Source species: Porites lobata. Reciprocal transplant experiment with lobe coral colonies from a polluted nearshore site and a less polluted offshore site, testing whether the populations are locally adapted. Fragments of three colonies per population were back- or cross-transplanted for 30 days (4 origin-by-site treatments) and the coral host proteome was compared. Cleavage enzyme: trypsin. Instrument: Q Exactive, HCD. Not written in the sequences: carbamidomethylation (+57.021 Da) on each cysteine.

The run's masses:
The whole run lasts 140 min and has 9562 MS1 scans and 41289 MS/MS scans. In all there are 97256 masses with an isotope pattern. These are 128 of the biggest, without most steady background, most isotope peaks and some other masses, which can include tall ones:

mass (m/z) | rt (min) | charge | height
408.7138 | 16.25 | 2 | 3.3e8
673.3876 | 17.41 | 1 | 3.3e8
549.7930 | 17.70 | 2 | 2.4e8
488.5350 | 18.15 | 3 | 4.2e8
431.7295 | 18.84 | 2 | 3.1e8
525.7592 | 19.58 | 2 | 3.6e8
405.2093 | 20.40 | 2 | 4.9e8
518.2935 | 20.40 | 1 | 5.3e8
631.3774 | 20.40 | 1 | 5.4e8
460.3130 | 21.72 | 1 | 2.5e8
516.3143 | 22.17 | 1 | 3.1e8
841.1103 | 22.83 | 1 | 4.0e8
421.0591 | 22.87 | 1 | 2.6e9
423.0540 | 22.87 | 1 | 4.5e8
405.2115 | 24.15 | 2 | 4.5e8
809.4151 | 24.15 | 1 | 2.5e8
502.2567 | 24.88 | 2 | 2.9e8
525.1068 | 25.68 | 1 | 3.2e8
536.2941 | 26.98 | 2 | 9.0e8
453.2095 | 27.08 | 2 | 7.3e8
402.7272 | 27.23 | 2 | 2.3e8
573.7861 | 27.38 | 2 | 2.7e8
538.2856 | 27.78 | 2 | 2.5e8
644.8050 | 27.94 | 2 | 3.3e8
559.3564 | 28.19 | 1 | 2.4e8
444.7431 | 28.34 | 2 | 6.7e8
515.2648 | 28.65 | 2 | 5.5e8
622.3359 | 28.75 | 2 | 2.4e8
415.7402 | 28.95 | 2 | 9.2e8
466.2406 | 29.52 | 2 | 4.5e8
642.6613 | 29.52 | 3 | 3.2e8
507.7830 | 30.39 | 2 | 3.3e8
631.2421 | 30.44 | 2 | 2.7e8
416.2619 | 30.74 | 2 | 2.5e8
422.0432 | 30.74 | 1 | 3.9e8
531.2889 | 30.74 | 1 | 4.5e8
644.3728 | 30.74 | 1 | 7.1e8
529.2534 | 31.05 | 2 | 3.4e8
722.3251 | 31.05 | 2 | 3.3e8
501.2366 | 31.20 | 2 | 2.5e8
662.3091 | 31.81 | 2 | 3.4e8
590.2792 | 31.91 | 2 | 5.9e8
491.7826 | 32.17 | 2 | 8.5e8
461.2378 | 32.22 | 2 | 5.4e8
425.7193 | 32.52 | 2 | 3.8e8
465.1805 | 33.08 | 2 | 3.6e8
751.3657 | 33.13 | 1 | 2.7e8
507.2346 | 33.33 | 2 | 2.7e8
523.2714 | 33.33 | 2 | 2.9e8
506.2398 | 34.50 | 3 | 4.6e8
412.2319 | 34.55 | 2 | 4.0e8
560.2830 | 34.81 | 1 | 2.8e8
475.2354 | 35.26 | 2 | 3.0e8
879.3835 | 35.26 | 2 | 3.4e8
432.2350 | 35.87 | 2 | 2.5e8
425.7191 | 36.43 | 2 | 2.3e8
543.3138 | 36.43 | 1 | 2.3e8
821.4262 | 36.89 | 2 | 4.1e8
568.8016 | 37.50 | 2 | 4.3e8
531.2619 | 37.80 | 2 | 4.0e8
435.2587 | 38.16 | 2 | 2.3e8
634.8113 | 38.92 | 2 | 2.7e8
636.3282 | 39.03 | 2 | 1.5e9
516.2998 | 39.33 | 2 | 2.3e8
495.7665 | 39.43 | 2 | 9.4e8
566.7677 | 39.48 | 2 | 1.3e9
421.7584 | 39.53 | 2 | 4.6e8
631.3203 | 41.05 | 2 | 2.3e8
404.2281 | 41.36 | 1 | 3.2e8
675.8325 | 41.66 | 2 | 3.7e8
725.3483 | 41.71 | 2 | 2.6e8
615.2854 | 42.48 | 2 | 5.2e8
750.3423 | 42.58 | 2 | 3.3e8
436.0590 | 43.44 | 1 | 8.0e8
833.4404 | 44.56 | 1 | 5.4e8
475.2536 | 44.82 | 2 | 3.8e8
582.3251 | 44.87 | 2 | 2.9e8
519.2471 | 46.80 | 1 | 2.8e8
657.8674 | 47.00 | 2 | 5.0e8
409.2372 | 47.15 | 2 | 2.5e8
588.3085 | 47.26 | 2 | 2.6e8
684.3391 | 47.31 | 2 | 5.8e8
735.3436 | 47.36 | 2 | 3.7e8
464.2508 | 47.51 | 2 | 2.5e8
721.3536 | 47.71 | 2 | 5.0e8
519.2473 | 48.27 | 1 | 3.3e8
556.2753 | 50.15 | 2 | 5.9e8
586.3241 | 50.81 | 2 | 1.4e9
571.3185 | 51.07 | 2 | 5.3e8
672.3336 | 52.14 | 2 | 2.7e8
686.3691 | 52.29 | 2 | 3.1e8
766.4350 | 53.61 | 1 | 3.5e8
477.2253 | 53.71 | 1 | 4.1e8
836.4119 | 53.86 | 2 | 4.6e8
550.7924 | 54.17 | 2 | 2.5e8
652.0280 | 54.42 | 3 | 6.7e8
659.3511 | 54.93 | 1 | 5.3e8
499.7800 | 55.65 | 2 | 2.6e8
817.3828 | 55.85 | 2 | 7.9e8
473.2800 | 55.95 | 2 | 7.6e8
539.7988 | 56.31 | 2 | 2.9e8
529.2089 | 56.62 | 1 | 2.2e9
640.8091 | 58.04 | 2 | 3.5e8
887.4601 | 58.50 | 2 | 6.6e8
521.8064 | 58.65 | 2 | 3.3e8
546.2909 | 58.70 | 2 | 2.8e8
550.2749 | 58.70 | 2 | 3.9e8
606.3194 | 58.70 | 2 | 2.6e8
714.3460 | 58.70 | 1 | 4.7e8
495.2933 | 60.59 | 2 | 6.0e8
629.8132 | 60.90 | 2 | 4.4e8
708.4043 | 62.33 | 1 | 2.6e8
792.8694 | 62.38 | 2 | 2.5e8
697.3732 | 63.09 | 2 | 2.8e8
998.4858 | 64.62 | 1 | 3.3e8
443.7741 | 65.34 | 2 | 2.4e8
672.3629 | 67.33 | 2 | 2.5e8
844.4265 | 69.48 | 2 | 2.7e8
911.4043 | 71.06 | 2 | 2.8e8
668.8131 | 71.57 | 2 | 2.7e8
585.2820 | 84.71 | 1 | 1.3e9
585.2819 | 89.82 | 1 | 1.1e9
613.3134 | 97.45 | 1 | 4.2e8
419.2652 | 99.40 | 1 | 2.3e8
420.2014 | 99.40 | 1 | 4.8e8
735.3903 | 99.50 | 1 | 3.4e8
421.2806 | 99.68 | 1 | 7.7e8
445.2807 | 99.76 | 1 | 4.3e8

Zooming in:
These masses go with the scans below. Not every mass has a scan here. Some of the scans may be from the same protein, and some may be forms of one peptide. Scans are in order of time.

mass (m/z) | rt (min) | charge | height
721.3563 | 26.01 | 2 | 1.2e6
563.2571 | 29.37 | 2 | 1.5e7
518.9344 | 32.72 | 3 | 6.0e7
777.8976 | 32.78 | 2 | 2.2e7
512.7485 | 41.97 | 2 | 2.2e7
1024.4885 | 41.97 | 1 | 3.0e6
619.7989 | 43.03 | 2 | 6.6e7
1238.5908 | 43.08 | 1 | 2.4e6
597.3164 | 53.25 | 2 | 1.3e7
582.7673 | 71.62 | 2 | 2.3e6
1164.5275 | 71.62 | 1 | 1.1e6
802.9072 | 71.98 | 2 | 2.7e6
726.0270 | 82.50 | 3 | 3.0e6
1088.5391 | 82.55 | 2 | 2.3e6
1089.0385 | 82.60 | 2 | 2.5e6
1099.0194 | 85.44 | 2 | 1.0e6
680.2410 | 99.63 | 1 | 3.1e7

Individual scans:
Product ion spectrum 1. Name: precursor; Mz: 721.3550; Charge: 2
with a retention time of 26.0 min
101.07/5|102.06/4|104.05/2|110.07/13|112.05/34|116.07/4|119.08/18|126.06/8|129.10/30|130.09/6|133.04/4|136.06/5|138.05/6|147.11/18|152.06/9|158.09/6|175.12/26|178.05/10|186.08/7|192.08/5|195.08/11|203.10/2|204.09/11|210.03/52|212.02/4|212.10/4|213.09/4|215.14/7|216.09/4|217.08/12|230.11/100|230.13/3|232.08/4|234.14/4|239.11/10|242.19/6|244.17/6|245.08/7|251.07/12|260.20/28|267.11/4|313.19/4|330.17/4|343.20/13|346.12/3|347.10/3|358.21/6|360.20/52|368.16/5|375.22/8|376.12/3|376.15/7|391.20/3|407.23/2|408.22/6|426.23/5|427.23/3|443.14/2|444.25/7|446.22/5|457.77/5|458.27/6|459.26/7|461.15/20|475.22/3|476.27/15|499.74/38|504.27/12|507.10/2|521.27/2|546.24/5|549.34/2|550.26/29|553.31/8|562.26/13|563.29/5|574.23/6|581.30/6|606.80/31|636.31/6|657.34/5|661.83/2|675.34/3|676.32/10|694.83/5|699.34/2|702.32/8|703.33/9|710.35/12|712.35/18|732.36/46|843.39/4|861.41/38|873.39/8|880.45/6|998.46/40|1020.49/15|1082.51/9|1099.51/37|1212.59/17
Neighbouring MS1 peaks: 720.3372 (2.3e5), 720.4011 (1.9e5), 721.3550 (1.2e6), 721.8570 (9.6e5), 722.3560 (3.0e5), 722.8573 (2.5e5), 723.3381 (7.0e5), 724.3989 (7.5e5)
What each peak is: y1+ (175.12) | y3+ (360.20) | y4+ (475.22) | y5+ (562.26) | y6+ (675.34) | y7+ (732.36) | y8+ (861.41) | y9+ (998.46) | y9++ (499.74) | y10+ (1099.51) | y10++ (550.26) | y11+ (1212.59) | y11++ (606.80) | b2+ (230.11) | b3+ (343.20) | b4+ (444.25) | b5+ (581.30) | b6+ (710.35) | b8+ (880.45) | b10+ (1082.51) | y1-NH3+ (158.09) | y6-H2O+ (657.34) | y8-H2O+ (843.39) | y12-H2O++ (661.83) | b2-H2O+ (212.10) | b2-NH3+ (213.09) | b4-H2O+ (426.23) | b5-H2O+ (563.29) | a5+ (553.31) | parent-H2O++ (712.35) | internal-IT (215.14) | internal-TH (239.11) | internal-HE (267.11) | internal-THE (368.16) | immonium Q (101.07) | immonium E (102.06) | immonium H (110.07)
Shortlist:
- TQITHEGISDGQR (prob. 99%)
Protein: Alpha-glucosidase (PLOB_00004535, A0ABN8N9R5)

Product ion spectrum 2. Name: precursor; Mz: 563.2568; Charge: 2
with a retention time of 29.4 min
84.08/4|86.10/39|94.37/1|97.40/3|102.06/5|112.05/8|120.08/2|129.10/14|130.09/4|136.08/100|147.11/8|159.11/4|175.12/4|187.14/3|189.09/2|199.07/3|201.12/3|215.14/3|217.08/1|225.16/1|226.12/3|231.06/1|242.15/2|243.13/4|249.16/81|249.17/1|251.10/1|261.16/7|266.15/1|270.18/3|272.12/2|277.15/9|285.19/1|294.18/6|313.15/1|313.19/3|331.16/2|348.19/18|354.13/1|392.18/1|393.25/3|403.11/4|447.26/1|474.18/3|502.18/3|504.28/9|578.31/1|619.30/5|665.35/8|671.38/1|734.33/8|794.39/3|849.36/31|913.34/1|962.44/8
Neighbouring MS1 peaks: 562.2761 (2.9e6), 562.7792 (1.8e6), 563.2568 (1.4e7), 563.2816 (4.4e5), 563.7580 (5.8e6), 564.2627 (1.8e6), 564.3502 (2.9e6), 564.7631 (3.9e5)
What each peak is: y1+ (147.11) | y2+ (261.16) | y3+ (348.19) | y4+ (447.26) | y5+ (504.28) | y6+ (619.30) | y7+ (734.33) | y8+ (849.36) | y9+ (962.44) | b2+ (277.15) | b3+ (392.18) | y1-H2O+ (129.10) | y1-NH3+ (130.09) | y3-NH3+ (331.16) | a2+ (249.16) | internal-DD (231.06) | internal-DGV (272.12) | internal-DDDG (403.11) | immonium K-NH3 (84.08) | immonium L/I (86.10) | immonium Y (136.08)
Shortlist:
- YLDDDGVSNK (prob. 99%)
Protein: Alpha-glucosidase (PLOB_00004535, A0ABN8N9R5)

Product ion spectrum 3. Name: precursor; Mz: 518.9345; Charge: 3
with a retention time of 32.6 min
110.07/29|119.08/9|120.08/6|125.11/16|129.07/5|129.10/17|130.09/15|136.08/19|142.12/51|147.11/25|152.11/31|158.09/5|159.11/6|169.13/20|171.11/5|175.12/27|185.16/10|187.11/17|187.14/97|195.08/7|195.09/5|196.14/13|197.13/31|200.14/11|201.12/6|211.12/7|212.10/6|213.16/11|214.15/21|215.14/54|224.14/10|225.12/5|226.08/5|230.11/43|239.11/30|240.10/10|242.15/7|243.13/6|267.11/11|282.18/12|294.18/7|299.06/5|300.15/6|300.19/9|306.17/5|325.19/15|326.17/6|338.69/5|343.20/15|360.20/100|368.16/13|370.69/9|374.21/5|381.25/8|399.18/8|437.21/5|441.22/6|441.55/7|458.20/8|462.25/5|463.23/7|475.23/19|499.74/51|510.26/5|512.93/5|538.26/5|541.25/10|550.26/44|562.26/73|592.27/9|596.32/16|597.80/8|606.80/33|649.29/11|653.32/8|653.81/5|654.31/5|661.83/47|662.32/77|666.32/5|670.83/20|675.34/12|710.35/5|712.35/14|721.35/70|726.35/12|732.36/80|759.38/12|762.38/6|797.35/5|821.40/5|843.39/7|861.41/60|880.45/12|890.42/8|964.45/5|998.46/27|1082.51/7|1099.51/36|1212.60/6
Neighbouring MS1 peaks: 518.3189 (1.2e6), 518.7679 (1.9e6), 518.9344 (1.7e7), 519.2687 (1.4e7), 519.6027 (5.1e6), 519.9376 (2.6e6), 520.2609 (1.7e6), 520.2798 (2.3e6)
Relative to scan 1, this peptide measures about 113.09 Da heavier. Recurring here: scan 1's y7+, y8+, y9+, y9++, y10+, y10++, y11+ and y11++. Shifted by that mass: scan 1's b2+ to 343.20 (b3+ here).
What each peak is: y1+ (175.12) | y3+ (360.20) | y4+ (475.23) | y5+ (562.26) | y6+ (675.34) | y7+ (732.36) | y8+ (861.41) | y9+ (998.46) | y9++ (499.74) | y10+ (1099.51) | y10++ (550.26) | y11+ (1212.60) | y11++ (606.80) | y12++ (670.83) | y13++ (721.35) | b2+ (215.14) | b3+ (343.20) | b8+ (880.45) | y1-NH3+ (158.09) | y4-NH3+ (458.20) | y8-H2O+ (843.39) | y10-H2O++ (541.25) | y11-H2O++ (597.80) | y12-H2O++ (661.83) | y12-NH3++ (662.32) | y13-H2O++ (712.35) | b2-H2O+ (197.13) | b3-H2O+ (325.19) | b3-NH3+ (326.17) | b6-H2O++ (338.69) | a2+ (187.14) | parent-H2O+++ (512.93) | internal-GI (171.11) | internal-IS (201.12) | internal-TH-CO (211.12) | internal-TQ-H2O (212.10) | internal-QI-CO (214.15) | internal-TQ (230.11) | internal-TH (239.11) | internal-QI (242.15) | internal-HE (267.11) | internal-EGI (300.15) | internal-THE (368.16) | internal-HEGI (437.21) | immonium H (110.07)
Shortlist:
- LTQITHEGISDGQR (prob. 99%)
Protein: Alpha-glucosidase (PLOB_00004535, A0ABN8N9R5)

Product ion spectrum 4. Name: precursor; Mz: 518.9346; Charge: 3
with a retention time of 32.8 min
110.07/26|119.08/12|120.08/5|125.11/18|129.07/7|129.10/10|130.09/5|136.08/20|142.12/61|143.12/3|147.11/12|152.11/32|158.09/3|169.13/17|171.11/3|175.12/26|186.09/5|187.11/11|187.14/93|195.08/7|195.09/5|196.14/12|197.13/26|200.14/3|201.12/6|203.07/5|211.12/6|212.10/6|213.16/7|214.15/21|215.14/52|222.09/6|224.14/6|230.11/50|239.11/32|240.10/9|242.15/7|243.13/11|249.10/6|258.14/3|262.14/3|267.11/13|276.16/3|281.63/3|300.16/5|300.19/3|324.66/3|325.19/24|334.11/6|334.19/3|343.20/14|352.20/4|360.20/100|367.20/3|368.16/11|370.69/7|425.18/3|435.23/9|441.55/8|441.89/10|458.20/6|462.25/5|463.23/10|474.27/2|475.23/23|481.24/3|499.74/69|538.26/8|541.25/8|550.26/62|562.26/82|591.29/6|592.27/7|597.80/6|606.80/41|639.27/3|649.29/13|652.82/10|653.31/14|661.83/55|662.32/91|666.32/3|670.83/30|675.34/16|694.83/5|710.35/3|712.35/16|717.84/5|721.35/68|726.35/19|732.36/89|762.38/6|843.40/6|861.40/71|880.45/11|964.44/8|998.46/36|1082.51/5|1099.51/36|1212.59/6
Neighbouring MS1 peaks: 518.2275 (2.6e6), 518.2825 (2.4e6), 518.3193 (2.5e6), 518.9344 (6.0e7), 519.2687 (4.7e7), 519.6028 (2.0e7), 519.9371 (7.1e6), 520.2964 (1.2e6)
Same precursor as scan 3 and at about the same time. Shared peaks include that scan's y9+, y9++, y10+, y10++, y11+, y11++, y12++ and y13++.
What each peak is: y1+ (175.12) | y3+ (360.20) | y4+ (475.23) | y5+ (562.26) | y5++ (281.63) | y6+ (675.34) | y7+ (732.36) | y8+ (861.40) | y9+ (998.46) | y9++ (499.74) | y10+ (1099.51) | y10++ (550.26) | y11+ (1212.59) | y11++ (606.80) | y12++ (670.83) | y13++ (721.35) | y13+++ (481.24) | b2+ (215.14) | b3+ (343.20) | b8+ (880.45) | y1-NH3+ (158.09) | y4-NH3+ (458.20) | y8-H2O+ (843.40) | y10-H2O++ (541.25) | y11-H2O++ (597.80) | y12-H2O++ (661.83) | y12-NH3++ (662.32) | y13-H2O++ (712.35) | b2-H2O+ (197.13) | b3-H2O+ (325.19) | a2+ (187.14) | internal-GI-CO (143.12) | internal-GI (171.11) | internal-GQ (186.09) | internal-IS (201.12) | internal-SD (203.07) | internal-TH-CO (211.12) | internal-TQ-H2O (212.10) | internal-QI-CO (214.15) | internal-TQ (230.11) | internal-TH (239.11) | internal-QI (242.15) | internal-HE-H2O (249.10) | internal-GIS (258.14) | internal-HE (267.11) | internal-EGI (300.16) | internal-ITH-H2O (334.19) | internal-ITH (352.20) | internal-THE (368.16) | internal-THEG (425.18) | immonium H (110.07)
Shortlist:
- LTQITHEGISDGQR (prob. 99%)
Protein: Alpha-glucosidase (PLOB_00004535, A0ABN8N9R5)

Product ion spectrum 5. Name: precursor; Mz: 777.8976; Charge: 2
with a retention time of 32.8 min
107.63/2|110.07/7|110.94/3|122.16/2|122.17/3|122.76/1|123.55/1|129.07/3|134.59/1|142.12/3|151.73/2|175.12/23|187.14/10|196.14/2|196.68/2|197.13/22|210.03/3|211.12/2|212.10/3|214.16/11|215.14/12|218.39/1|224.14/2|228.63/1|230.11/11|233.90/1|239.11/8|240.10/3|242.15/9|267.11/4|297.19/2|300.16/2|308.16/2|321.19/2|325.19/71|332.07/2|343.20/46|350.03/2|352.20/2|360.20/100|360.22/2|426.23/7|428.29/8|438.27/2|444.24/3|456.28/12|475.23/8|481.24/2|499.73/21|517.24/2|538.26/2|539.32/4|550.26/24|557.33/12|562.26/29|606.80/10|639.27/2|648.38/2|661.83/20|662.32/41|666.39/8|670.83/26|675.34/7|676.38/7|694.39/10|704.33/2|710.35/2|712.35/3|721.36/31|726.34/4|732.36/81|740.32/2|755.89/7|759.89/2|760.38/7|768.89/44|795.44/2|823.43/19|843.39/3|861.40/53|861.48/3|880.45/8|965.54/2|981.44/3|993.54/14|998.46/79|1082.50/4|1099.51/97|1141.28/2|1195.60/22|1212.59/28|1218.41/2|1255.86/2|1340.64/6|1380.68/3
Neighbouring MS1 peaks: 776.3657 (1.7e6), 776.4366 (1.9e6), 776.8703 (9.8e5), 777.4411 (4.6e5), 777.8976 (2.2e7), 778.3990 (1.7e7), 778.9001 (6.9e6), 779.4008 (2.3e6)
Same neutral mass as scan 3, at another charge and at about the same time. Recurring here: that scan's y9+, y9++, y10+, y10++, y11+, y11++, y12++ and y13++.
What each peak is: y1+ (175.12) | y3+ (360.20) | y4+ (475.23) | y5+ (562.26) | y6+ (675.34) | y7+ (732.36) | y8+ (861.40) | y9+ (998.46) | y9++ (499.73) | y10+ (1099.51) | y10++ (550.26) | y11+ (1212.59) | y11++ (606.80) | y12+ (1340.64) | y12++ (670.83) | y13++ (721.36) | b2+ (215.14) | b3+ (343.20) | b4+ (456.28) | b5+ (557.33) | b6+ (694.39) | b7+ (823.43) | b8+ (880.45) | b9+ (993.54) | b11+ (1195.60) | b13+ (1380.68) | y8-H2O+ (843.39) | y9-NH3+ (981.44) | y12-H2O++ (661.83) | y12-NH3++ (662.32) | y13-H2O++ (712.35) | b2-H2O+ (197.13) | b3-H2O+ (325.19) | b4-H2O+ (438.27) | b5-H2O+ (539.32) | b6-H2O+ (676.38) | a2+ (187.14) | a4+ (428.29) | a6+ (666.39) | a7+ (795.44) | a9+ (965.54) | parent-H2O++ (768.89) | internal-TH-CO (211.12) | internal-TQ-H2O (212.10) | internal-QI-CO (214.16) | internal-TQ (230.11) | internal-TH (239.11) | internal-QI (242.15) | internal-HE (267.11) | internal-EGI (300.16) | internal-ITH (352.20) | internal-TQIT (444.24) | internal-ITHE (481.24) | immonium H (110.07)
Shortlist:
- LTQITHEGISDGQR (prob. 99%)
Protein: Alpha-glucosidase (PLOB_00004535, A0ABN8N9R5)

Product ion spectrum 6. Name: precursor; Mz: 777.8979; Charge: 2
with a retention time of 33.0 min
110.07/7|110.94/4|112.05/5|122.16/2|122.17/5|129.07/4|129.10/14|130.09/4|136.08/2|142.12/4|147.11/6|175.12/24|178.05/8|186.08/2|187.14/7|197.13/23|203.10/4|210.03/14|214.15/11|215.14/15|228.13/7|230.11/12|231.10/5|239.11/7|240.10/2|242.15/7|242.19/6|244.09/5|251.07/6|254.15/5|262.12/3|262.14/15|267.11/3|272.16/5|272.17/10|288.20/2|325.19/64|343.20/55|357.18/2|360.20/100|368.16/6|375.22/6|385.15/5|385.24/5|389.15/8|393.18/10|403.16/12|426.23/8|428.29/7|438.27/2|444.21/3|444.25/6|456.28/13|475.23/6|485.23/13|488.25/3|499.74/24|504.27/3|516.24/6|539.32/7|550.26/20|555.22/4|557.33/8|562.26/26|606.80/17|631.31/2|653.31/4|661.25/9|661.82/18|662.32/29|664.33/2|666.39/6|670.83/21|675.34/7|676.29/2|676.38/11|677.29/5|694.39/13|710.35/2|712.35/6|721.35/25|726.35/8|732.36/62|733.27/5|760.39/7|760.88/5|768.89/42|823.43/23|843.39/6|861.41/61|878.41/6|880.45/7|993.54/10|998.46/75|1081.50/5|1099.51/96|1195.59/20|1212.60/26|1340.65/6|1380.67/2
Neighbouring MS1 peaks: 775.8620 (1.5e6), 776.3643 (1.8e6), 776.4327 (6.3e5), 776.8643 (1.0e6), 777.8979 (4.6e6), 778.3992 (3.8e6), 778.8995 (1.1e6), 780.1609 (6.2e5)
Same neutral mass as scan 3, in a different charge state and at about the same time. The peaks in common include scan 3's y9+, y9++, y10+, y10++, y11+, y11++, y12++ and y13++.
What each peak is: y1+ (175.12) | y3+ (360.20) | y4+ (475.23) | y5+ (562.26) | y6+ (675.34) | y7+ (732.36) | y8+ (861.41) | y9+ (998.46) | y9++ (499.74) | y10+ (1099.51) | y10++ (550.26) | y11+ (1212.60) | y11++ (606.80) | y12+ (1340.65) | y12++ (670.83) | y13++ (721.35) | b2+ (215.14) | b3+ (343.20) | b4+ (456.28) | b5+ (557.33) | b6+ (694.39) | b7+ (823.43) | b8+ (880.45) | b9+ (993.54) | b11+ (1195.59) | b13+ (1380.67) | y8-H2O+ (843.39) | y10-H2O+ (1081.50) | y12-H2O++ (661.82) | y12-NH3++ (662.32) | y13-H2O++ (712.35) | b2-H2O+ (197.13) | b3-H2O+ (325.19) | b4-H2O+ (438.27) | b5-H2O+ (539.32) | b6-H2O+ (676.38) | a2+ (187.14) | a4+ (428.29) | a6+ (666.39) | parent-H2O++ (768.89) | internal-QI-CO (214.15) | internal-TQ (230.11) | internal-TH (239.11) | internal-QI (242.15) | internal-HE (267.11) | internal-THE (368.16) | internal-TQIT (444.25) | immonium H (110.07)
Shortlist:
- LTQITHEGISDGQR (prob. 99%)
Protein: Alpha-glucosidase (PLOB_00004535, A0ABN8N9R5)

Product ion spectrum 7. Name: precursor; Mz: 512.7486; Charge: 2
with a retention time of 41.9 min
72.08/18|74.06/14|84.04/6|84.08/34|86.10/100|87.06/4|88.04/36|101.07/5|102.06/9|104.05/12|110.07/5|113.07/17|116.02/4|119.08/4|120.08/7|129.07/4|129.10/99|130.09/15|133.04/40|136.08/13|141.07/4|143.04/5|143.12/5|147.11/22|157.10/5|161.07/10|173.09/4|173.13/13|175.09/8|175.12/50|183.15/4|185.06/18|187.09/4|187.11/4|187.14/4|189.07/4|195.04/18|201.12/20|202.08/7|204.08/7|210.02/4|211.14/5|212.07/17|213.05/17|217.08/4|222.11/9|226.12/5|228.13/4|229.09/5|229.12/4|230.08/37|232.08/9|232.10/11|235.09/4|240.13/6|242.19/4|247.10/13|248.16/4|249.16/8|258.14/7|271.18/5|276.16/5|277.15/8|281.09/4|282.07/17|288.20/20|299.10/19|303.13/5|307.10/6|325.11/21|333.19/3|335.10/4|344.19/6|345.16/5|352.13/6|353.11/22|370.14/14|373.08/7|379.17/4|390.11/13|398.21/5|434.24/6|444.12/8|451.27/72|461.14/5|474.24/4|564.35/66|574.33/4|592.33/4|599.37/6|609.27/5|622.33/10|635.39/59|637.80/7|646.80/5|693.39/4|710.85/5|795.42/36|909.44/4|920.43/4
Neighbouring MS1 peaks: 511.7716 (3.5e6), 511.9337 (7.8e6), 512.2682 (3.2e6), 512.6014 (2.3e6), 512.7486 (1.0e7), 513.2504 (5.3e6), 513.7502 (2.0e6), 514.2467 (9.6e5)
What each peak is: y1+ (175.12) | y2+ (288.20) | y3+ (451.27) | y4+ (564.35) | y5+ (635.39) | y6+ (795.42) | y6++ (398.21) | b2+ (230.08) | b3+ (390.11) | b4+ (461.14) | y2-NH3+ (271.18) | y3-NH3+ (434.24) | b2-H2O+ (212.07) | b2-NH3+ (213.05) | b3-NH3+ (373.08) | b4-NH3+ (444.12) | a1+ (88.04) | a2+ (202.08) | internal-CA-CO (204.08) | internal-CA (232.08) | internal-IY-CO (249.16) | internal-IY (277.15) | internal-CAI (345.16) | immonium L/I (86.10) | immonium N (87.06) | immonium C(cam) (133.04) | immonium Y (136.08)
Shortlist:
- DNCAIYIR (prob. 99%)
Protein: Alpha-glucosidase (PLOB_00004535, A0ABN8N9R5)

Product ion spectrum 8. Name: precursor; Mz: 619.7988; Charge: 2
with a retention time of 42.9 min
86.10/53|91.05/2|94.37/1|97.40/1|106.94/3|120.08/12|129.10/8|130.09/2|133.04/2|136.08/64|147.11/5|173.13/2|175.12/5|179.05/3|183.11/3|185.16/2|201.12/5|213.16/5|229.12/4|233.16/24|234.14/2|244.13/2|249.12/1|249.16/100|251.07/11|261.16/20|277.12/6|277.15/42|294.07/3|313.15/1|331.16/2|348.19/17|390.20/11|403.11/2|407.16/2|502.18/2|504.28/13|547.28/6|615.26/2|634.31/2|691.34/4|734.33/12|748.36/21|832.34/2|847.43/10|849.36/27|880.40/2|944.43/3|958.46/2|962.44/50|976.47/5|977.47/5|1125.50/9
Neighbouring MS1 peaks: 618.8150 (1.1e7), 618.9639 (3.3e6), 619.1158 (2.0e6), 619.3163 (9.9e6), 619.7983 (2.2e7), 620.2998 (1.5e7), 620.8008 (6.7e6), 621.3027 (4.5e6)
Compared with scan 2, the neutral mass is about 113.08 Da heavier. Recurring here: that scan's y1+, y3+, y5+, y7+, y8+ and y9+.
What each peak is: y1+ (147.11) | y3+ (348.19) | y5+ (504.28) | y7+ (734.33) | y8+ (849.36) | y9+ (962.44) | y10+ (1125.50) | b2+ (277.15) | y1-H2O+ (129.10) | y1-NH3+ (130.09) | y2-NH3+ (244.13) | y3-NH3+ (331.16) | y8-NH3+ (832.34) | y9-H2O+ (944.43) | a2+ (249.16) | internal-LD-CO (201.12) | internal-LD (229.12) | internal-DDDG (403.11) | immonium L/I (86.10) | immonium Y (136.08)
Shortlist:
- LYLDDDGVSNK (prob. 99%)
Protein: Alpha-glucosidase (PLOB_00004535, A0ABN8N9R5)

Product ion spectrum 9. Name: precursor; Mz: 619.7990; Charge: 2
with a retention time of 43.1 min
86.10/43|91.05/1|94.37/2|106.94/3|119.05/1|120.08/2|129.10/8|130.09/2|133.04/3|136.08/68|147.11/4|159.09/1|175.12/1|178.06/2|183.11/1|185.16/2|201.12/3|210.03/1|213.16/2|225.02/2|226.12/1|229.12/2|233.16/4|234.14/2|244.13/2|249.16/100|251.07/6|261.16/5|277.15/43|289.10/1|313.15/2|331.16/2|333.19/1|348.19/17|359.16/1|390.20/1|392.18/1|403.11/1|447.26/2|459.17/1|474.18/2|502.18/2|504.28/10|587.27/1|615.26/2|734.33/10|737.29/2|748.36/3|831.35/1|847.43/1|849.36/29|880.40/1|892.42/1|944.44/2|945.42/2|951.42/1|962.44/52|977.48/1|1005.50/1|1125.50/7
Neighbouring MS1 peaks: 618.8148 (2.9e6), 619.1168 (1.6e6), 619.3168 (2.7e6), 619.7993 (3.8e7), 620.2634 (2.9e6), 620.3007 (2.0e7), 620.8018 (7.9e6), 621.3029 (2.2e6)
Same precursor as scan 8 and at about the same time. Shared peaks include scan 8's b2+, y1+, y3+, y5+, y7+, y8+, y9+ and y10+.
What each peak is: y1+ (147.11) | y2+ (261.16) | y3+ (348.19) | y4+ (447.26) | y5+ (504.28) | y7+ (734.33) | y8+ (849.36) | y9+ (962.44) | y10+ (1125.50) | b2+ (277.15) | y1-H2O+ (129.10) | y1-NH3+ (130.09) | y2-NH3+ (244.13) | y3-NH3+ (331.16) | y7-NH3++ (359.16) | y8-H2O+ (831.35) | y9-H2O+ (944.44) | y9-NH3+ (945.42) | a2+ (249.16) | internal-LD-CO (201.12) | internal-LD (229.12) | internal-YLD (392.18) | internal-DDDG (403.11) | internal-LDDD (459.17) | immonium L/I (86.10) | immonium Y (136.08)
Shortlist:
- LYLDDDGVSNK (prob. 99%)
Protein: Alpha-glucosidase (PLOB_00004535, A0ABN8N9R5)

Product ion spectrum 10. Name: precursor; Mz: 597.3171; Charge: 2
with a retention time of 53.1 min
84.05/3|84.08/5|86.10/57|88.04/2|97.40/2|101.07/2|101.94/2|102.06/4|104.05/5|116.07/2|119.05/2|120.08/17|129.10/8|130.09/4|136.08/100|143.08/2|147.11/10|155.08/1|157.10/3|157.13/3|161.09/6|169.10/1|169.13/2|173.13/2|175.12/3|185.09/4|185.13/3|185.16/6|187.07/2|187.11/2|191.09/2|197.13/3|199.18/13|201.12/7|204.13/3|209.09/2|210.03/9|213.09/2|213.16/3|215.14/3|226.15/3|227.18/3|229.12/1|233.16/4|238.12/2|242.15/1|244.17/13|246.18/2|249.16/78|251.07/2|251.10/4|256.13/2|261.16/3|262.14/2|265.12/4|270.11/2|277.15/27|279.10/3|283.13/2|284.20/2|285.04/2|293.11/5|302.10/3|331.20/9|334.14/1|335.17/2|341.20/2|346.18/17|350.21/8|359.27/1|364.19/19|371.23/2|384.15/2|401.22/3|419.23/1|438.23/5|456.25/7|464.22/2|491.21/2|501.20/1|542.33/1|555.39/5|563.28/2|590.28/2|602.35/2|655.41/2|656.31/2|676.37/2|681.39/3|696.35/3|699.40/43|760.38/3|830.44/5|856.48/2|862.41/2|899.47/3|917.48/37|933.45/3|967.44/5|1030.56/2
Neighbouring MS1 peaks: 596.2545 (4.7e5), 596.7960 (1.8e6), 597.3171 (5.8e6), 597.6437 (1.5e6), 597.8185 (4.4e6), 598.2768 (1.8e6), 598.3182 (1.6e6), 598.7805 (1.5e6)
What each peak is: y1+ (147.11) | y2+ (244.17) | y3+ (331.20) | y6+ (602.35) | y7+ (699.40) | y7++ (350.21) | y8+ (830.44) | y9+ (917.48) | y10+ (1030.56) | b2+ (277.15) | b3+ (364.19) | y1-H2O+ (129.10) | y1-NH3+ (130.09) | y2-H2O+ (226.15) | y7-H2O+ (681.39) | y7-H2O++ (341.20) | y9-H2O+ (899.47) | b3-H2O+ (346.18) | a2+ (249.16) | internal-PG (155.08) | internal-SP-CO (157.10) | internal-LS-CO (173.13) | internal-SP (185.09) | internal-TL-H2O (197.13) | internal-LS (201.12) | internal-TL (215.14) | internal-PGT-H2O (238.12) | internal-PGT (256.13) | internal-PGTLS (456.25) | immonium K-NH3 (84.08) | immonium L/I (86.10) | immonium M (104.05) | immonium Y (136.08)
Shortlist:
- YLSMPGTLSPK (prob. 99%)
Protein: Alpha-glucosidase (PLOB_00004535, A0ABN8N9R5)

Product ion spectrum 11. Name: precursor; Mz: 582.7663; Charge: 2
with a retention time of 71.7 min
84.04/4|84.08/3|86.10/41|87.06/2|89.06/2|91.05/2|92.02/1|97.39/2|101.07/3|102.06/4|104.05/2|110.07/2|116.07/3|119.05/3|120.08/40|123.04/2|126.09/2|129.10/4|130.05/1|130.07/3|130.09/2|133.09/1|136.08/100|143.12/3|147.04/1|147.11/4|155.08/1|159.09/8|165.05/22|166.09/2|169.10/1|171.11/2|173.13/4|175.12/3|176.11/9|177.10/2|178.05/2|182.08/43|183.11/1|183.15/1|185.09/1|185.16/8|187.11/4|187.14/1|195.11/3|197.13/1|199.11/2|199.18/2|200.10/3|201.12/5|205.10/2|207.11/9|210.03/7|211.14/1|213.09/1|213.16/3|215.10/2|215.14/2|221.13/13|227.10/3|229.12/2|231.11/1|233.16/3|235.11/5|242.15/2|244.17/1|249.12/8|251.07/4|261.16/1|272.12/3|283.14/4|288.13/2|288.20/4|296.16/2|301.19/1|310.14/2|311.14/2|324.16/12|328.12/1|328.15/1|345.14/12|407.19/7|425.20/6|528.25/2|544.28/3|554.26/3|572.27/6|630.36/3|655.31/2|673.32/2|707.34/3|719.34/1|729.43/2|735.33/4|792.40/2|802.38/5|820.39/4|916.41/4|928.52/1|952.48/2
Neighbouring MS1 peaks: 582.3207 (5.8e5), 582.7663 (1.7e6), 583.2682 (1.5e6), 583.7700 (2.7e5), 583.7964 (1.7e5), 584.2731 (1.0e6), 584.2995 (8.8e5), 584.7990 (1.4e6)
What each peak is: y1+ (182.08) | y2+ (345.14) | y7+ (916.41) | b2+ (249.12) | b5+ (572.27) | b6+ (673.32) | b7+ (820.39) | b2-H2O+ (231.11) | b5-H2O+ (554.26) | b6-H2O+ (655.31) | b7-H2O+ (802.38) | a2+ (221.13) | a5+ (544.28) | internal-TP-CO (171.11) | internal-PP (195.11) | internal-TP (199.11) | internal-PE (227.10) | internal-FY-CO (283.14) | internal-TPP (296.16) | internal-PET-H2O (310.14) | internal-FY (311.14) | internal-PPE (324.16) | internal-PET (328.15) | internal-TPPE (425.20) | internal-PPETFY (735.33) | immonium E-H2O (84.04) | immonium E (102.06) | immonium F (120.08) | immonium Y (136.08)
Shortlist:
- FTPPETFYY (prob. 98%)
Protein: Alpha-glucosidase (PLOB_00004535, A0ABN8N9R5)

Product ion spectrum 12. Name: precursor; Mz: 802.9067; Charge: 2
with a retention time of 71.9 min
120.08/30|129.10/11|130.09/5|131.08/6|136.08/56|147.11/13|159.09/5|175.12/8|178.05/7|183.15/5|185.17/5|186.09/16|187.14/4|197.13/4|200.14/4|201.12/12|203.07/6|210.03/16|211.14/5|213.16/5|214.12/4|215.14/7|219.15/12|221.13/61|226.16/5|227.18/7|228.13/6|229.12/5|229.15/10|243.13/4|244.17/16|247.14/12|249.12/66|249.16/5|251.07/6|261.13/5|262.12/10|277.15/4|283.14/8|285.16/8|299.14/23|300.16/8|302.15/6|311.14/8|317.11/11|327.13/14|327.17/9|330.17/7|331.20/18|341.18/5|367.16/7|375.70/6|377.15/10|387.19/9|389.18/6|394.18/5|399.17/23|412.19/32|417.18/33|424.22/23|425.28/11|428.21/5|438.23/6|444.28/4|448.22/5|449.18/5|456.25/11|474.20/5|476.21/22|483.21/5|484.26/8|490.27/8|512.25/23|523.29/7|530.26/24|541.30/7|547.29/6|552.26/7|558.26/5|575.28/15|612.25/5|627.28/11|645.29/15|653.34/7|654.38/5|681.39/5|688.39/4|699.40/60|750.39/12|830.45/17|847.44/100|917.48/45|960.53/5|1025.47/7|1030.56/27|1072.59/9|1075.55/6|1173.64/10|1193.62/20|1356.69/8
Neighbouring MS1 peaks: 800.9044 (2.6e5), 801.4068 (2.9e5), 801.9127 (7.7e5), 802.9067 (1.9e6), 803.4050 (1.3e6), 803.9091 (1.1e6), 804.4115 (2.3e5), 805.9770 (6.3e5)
Relative to scan 10, the neutral mass is about 411.18 Da heavier. The peaks in common include that scan's y1+, y2+, y3+, y7+, y8+, y9+ and y10+.
What each peak is: y1+ (147.11) | y2+ (244.17) | y3+ (331.20) | y4+ (444.28) | y7+ (699.40) | y8+ (830.45) | y9+ (917.48) | y10+ (1030.56) | y11+ (1193.62) | y12+ (1356.69) | b2+ (249.12) | b3+ (412.19) | y1-H2O+ (129.10) | y1-NH3+ (130.09) | y2-H2O+ (226.16) | y7-H2O+ (681.39) | b3-H2O+ (394.18) | a2+ (221.13) | internal-PGTLS (456.25) | internal-FYY (474.20) | immonium F (120.08) | immonium Y (136.08)
Shortlist:
- TFYYLSMPGTLSPK (prob. 99%)
Protein: Alpha-glucosidase (PLOB_00004535, A0ABN8N9R5)

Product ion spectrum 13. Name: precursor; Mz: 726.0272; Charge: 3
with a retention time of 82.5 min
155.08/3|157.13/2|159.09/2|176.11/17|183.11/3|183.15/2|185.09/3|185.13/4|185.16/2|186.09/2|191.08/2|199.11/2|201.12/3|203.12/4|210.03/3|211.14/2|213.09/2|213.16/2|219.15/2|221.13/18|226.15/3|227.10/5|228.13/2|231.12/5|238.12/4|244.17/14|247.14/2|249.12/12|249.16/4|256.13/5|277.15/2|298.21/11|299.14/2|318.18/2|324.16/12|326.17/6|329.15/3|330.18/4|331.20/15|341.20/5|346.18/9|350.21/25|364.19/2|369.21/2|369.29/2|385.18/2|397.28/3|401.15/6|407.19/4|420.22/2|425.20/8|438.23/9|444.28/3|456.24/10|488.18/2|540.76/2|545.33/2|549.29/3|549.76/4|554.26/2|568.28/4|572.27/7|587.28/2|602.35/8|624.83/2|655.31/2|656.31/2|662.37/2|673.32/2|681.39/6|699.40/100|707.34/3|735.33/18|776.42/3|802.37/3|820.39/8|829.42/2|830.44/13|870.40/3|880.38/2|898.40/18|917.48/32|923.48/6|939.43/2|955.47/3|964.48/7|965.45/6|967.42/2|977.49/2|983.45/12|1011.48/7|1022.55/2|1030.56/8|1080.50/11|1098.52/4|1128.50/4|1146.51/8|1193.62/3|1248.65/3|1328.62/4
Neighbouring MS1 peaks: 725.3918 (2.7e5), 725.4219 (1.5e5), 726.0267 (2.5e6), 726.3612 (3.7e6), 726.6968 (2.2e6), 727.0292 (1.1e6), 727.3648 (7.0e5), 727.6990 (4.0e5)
Compared with scan 12, the neutral mass is about 571.26 Da heavier. Recurring here: scan 12's y2+, y3+, y4+, y7+, y8+, y9+, y10+ and y11+. Moved by the same mass: scan 12's b2+ to 820.39 (b7+ here), b3+ to 983.45 (b8+ here).
What each peak is: y2+ (244.17) | y3+ (331.20) | y4+ (444.28) | y5+ (545.33) | y6+ (602.35) | y7+ (699.40) | y7++ (350.21) | y8+ (830.44) | y9+ (917.48) | y10+ (1030.56) | y11+ (1193.62) | y17++ (964.48) | b2+ (249.12) | b3+ (346.18) | b5+ (572.27) | b6+ (673.32) | b7+ (820.39) | b8+ (983.45) | b9+ (1146.51) | y2-H2O+ (226.15) | y7-H2O+ (681.39) | y7-H2O++ (341.20) | y17-H2O++ (955.47) | b2-H2O+ (231.12) | b5-H2O+ (554.26) | b6-H2O+ (655.31) | b7-H2O+ (802.37) | b8-H2O+ (965.45) | b9-H2O+ (1128.50) | b11-H2O+ (1328.62) | a2+ (221.13) | a3+ (318.18) | internal-PG (155.08) | internal-LS-H2O (183.11) | internal-SP (185.09) | internal-TP (199.11) | internal-LS (201.12) | internal-PE (227.10) | internal-PGT-H2O (238.12) | internal-YL-CO (249.16) | internal-PGT (256.13) | internal-YL (277.15) | internal-PPE (324.16) | internal-YLS (364.19) | internal-PGTL (369.21) | internal-TPPE (425.20) | internal-PGTLS (456.24) | internal-FYYL (587.28) | internal-PPETFY (735.33)
Shortlist:
- FTPPETFYYLSMPGTLSPK (prob. 99%)
Protein: Alpha-glucosidase (PLOB_00004535, A0ABN8N9R5)
Probably co-isolated: MVVISPGMDPEVFNLSDSLK/3 at m/z 726.70, with b3+ (330.18) | y5+ (549.29) | y6+ (662.37) | y7+ (776.42) | y8+ (923.48) | y9+ (1022.55) | y11+ (1248.65)

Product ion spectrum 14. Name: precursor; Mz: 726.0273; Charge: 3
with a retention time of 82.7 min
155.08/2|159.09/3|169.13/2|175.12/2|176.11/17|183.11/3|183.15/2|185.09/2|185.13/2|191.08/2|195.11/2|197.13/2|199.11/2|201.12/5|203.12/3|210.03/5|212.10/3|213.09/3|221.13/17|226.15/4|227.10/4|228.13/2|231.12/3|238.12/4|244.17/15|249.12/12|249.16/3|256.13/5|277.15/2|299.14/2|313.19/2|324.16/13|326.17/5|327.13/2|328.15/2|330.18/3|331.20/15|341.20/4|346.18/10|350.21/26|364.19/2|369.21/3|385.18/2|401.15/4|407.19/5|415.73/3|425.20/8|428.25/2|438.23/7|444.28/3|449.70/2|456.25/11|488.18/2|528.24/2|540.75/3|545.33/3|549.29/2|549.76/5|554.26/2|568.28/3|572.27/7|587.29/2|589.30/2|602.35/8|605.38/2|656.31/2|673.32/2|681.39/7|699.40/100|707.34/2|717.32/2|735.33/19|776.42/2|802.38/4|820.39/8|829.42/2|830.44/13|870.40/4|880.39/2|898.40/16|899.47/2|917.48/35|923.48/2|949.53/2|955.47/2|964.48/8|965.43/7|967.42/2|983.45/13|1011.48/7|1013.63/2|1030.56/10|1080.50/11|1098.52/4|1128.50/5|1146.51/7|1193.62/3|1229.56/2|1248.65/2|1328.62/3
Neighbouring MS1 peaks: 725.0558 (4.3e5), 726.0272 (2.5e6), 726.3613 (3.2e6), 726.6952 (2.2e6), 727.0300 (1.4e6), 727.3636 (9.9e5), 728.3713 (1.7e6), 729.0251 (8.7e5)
Same precursor as scan 13 and at about the same time. Recurring here: that scan's y6+, y7+, y7++, y8+, y9+, y10+, y11+ and y17++.
What each peak is: y2+ (244.17) | y3+ (331.20) | y4+ (444.28) | y5+ (545.33) | y6+ (602.35) | y7+ (699.40) | y7++ (350.21) | y8+ (830.44) | y8++ (415.73) | y9+ (917.48) | y10+ (1030.56) | y11+ (1193.62) | y17++ (964.48) | b2+ (249.12) | b3+ (346.18) | b5+ (572.27) | b6+ (673.32) | b7+ (820.39) | b8+ (983.45) | b9+ (1146.51) | y2-H2O+ (226.15) | y3-H2O+ (313.19) | y7-H2O+ (681.39) | y7-H2O++ (341.20) | y9-H2O+ (899.47) | y17-H2O++ (955.47) | b5-H2O+ (554.26) | b7-H2O+ (802.38) | b8-H2O+ (965.43) | b9-H2O+ (1128.50) | b11-H2O+ (1328.62) | a2+ (221.13) | internal-PG (155.08) | internal-LS-H2O (183.11) | internal-SP (185.09) | internal-PP (195.11) | internal-TP (199.11) | internal-LS (201.12) | internal-PE (227.10) | internal-PGT-H2O (238.12) | internal-YL-CO (249.16) | internal-PGT (256.13) | internal-YL (277.15) | internal-YY-CO (299.14) | internal-PPE (324.16) | internal-YY (327.13) | internal-PET (328.15) | internal-YLS (364.19) | internal-PGTL (369.21) | internal-TPPE (425.20) | internal-PGTLS (456.25) | internal-FYYL (587.29) | internal-PPETFY (735.33)
Shortlist:
- FTPPETFYYLSMPGTLSPK (prob. 99%)
Protein: Alpha-glucosidase (PLOB_00004535, A0ABN8N9R5)
Probably co-isolated: MVVISPGMDPEVFNLSDSLK/3 at m/z 726.70, with b2+ (231.12) | b3+ (330.18) | y5+ (549.29) | y7+ (776.42) | y8+ (923.48) | y11+ (1248.65)

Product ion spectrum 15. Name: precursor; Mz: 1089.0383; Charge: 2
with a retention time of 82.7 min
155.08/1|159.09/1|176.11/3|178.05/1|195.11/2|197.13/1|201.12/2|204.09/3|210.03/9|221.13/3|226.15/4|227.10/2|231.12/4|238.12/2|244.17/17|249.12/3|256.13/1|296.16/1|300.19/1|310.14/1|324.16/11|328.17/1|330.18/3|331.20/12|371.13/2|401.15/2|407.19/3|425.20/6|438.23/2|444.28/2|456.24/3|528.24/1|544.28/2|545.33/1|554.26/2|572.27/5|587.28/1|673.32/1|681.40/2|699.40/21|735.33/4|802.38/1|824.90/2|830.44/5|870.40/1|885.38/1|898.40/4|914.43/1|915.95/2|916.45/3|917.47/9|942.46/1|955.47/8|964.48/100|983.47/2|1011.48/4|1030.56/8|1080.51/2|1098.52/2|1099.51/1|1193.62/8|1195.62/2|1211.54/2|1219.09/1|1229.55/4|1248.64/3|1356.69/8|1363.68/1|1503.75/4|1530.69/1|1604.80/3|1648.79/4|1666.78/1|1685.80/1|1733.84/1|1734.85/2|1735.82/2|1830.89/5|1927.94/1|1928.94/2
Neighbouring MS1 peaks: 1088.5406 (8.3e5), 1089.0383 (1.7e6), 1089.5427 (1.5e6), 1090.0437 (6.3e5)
What each peak is: y2+ (244.17) | y3+ (331.20) | y4+ (444.28) | y5+ (545.33) | y7+ (699.40) | y8+ (830.44) | y9+ (917.47) | y10+ (1030.56) | y11+ (1193.62) | y12+ (1356.69) | y13+ (1503.75) | y14+ (1604.80) | y15+ (1733.84) | y16+ (1830.89) | y16++ (915.95) | y17+ (1927.94) | y17++ (964.48) | b2+ (249.12) | b5+ (572.27) | b6+ (673.32) | y2-H2O+ (226.15) | y7-H2O+ (681.40) | y17-H2O++ (955.47) | b2-H2O+ (231.12) | b3-H2O+ (328.17) | b5-H2O+ (554.26) | b7-H2O+ (802.38) | a2+ (221.13) | a5+ (544.28) | internal-PG (155.08) | internal-PP (195.11) | internal-LS (201.12) | internal-PE (227.10) | internal-PGT-H2O (238.12) | internal-PGT (256.13) | internal-TPP (296.16) | internal-PPE (324.16) | internal-TPPE (425.20) | internal-PGTLS (456.24) | internal-FYYL (587.28) | internal-PPETFY (735.33) | y16++ isotope (916.45) | y15+ isotope (1734.85) | y17+ isotope (1928.94)
Shortlist:
- FTPPETFYYLSMPGTLSPK selected as M+1 (prob. 99%)
Protein: Alpha-glucosidase (PLOB_00004535, A0ABN8N9R5)

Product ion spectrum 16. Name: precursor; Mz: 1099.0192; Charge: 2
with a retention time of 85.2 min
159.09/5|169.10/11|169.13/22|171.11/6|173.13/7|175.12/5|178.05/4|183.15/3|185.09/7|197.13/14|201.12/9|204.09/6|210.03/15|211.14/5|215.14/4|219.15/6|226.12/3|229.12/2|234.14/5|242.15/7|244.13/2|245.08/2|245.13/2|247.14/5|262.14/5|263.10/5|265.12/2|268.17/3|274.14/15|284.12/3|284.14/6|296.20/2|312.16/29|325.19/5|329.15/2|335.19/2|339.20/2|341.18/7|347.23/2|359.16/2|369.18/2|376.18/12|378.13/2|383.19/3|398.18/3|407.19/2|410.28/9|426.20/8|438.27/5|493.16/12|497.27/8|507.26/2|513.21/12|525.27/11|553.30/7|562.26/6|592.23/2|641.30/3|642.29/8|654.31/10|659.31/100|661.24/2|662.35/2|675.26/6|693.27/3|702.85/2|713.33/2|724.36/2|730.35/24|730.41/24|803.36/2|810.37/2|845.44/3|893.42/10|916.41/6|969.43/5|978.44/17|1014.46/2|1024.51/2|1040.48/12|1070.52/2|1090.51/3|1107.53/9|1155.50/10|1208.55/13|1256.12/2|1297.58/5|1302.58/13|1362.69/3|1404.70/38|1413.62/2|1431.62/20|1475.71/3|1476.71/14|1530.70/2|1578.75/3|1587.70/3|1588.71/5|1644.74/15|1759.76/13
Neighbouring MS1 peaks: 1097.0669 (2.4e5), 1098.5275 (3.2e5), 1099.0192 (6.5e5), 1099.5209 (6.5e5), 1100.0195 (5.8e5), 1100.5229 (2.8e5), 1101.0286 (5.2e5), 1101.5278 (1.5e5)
What each peak is: y2+ (262.14) | y3+ (376.18) | y4+ (562.26) | y5+ (659.31) | y6+ (730.35) | y7+ (893.42) | y8+ (1040.48) | y9+ (1155.50) | y10+ (1302.58) | y11+ (1431.62) | y12+ (1530.70) | y13+ (1587.70) | y14+ (1644.74) | y15+ (1759.76) | y17++ (978.44) | b2+ (171.11) | b3+ (242.15) | b4+ (339.20) | b5+ (438.27) | b6+ (553.30) | y2-H2O+ (244.13) | y3-NH3+ (359.16) | y5-H2O+ (641.30) | y5-NH3+ (642.29) | y6-NH3+ (713.33) | y11-H2O+ (1413.62) | y17-H2O++ (969.43) | b11-H2O+ (1024.51) | a5+ (410.28) | parent-NH3++ (1090.51) | internal-AP (169.10) | internal-PV-CO (169.13) | internal-PV (197.13) | internal-VE-CO (201.12) | internal-GAP (226.12) | internal-VE (229.12) | internal-FD (263.10) | internal-APV (268.17) | internal-PW (284.14) | internal-PVD (312.16) | internal-GAPV (325.19) | internal-VDGG (329.15) | internal-PVDG (369.18) | internal-APVD (383.19) | internal-PWN (398.18) | internal-PVDGG (426.20) | internal-PWND (513.21) | internal-PVDGGV (525.27) | immonium W (159.09) | y13+ isotope (1588.71)
Shortlist:
- LGAPVDGGVEFDFYAPWNDK (prob. 99%)
Protein: Alpha-glucosidase (PLOB_00004535, A0ABN8N9R5)

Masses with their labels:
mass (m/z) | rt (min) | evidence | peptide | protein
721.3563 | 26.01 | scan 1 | TQITHEGISDGQR | Alpha-glucosidase (A0ABN8N9R5)
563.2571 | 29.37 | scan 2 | YLDDDGVSNK | Alpha-glucosidase (A0ABN8N9R5)
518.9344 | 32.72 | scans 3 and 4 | LTQITHEGISDGQR | Alpha-glucosidase (A0ABN8N9R5)
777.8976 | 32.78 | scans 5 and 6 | LTQITHEGISDGQR | Alpha-glucosidase (A0ABN8N9R5)
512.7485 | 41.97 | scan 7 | DNCAIYIR | Alpha-glucosidase (A0ABN8N9R5)
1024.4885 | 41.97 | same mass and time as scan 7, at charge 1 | DNCAIYIR | Alpha-glucosidase (A0ABN8N9R5)
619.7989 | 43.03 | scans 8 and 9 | LYLDDDGVSNK | Alpha-glucosidase (A0ABN8N9R5)
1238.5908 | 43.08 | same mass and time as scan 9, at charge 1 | LYLDDDGVSNK | Alpha-glucosidase (A0ABN8N9R5)
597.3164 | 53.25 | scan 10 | YLSMPGTLSPK | Alpha-glucosidase (A0ABN8N9R5)
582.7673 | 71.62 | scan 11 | FTPPETFYY | Alpha-glucosidase (A0ABN8N9R5)
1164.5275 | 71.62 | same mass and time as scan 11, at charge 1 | FTPPETFYY | Alpha-glucosidase (A0ABN8N9R5)
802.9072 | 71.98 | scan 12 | TFYYLSMPGTLSPK | Alpha-glucosidase (A0ABN8N9R5)
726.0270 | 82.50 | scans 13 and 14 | FTPPETFYYLSMPGTLSPK | Alpha-glucosidase (A0ABN8N9R5)
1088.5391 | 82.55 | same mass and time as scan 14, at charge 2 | FTPPETFYYLSMPGTLSPK | Alpha-glucosidase (A0ABN8N9R5)
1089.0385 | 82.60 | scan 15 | FTPPETFYYLSMPGTLSPK selected as M+1 | Alpha-glucosidase (A0ABN8N9R5)
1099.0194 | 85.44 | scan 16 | LGAPVDGGVEFDFYAPWNDK | Alpha-glucosidase (A0ABN8N9R5)
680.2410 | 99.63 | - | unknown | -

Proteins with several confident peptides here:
- Scans 1, 2, 3, 4, 5, 6, 7, 8, 9, 10, 11, 12, 13, 14, 15 and 16: 10 peptides of Alpha-glucosidase (PLOB_00004535, A0ABN8N9R5). These scans cover residues 764-783, 786-793, 833-843, 852-865 and 875-893 of its 953 residues.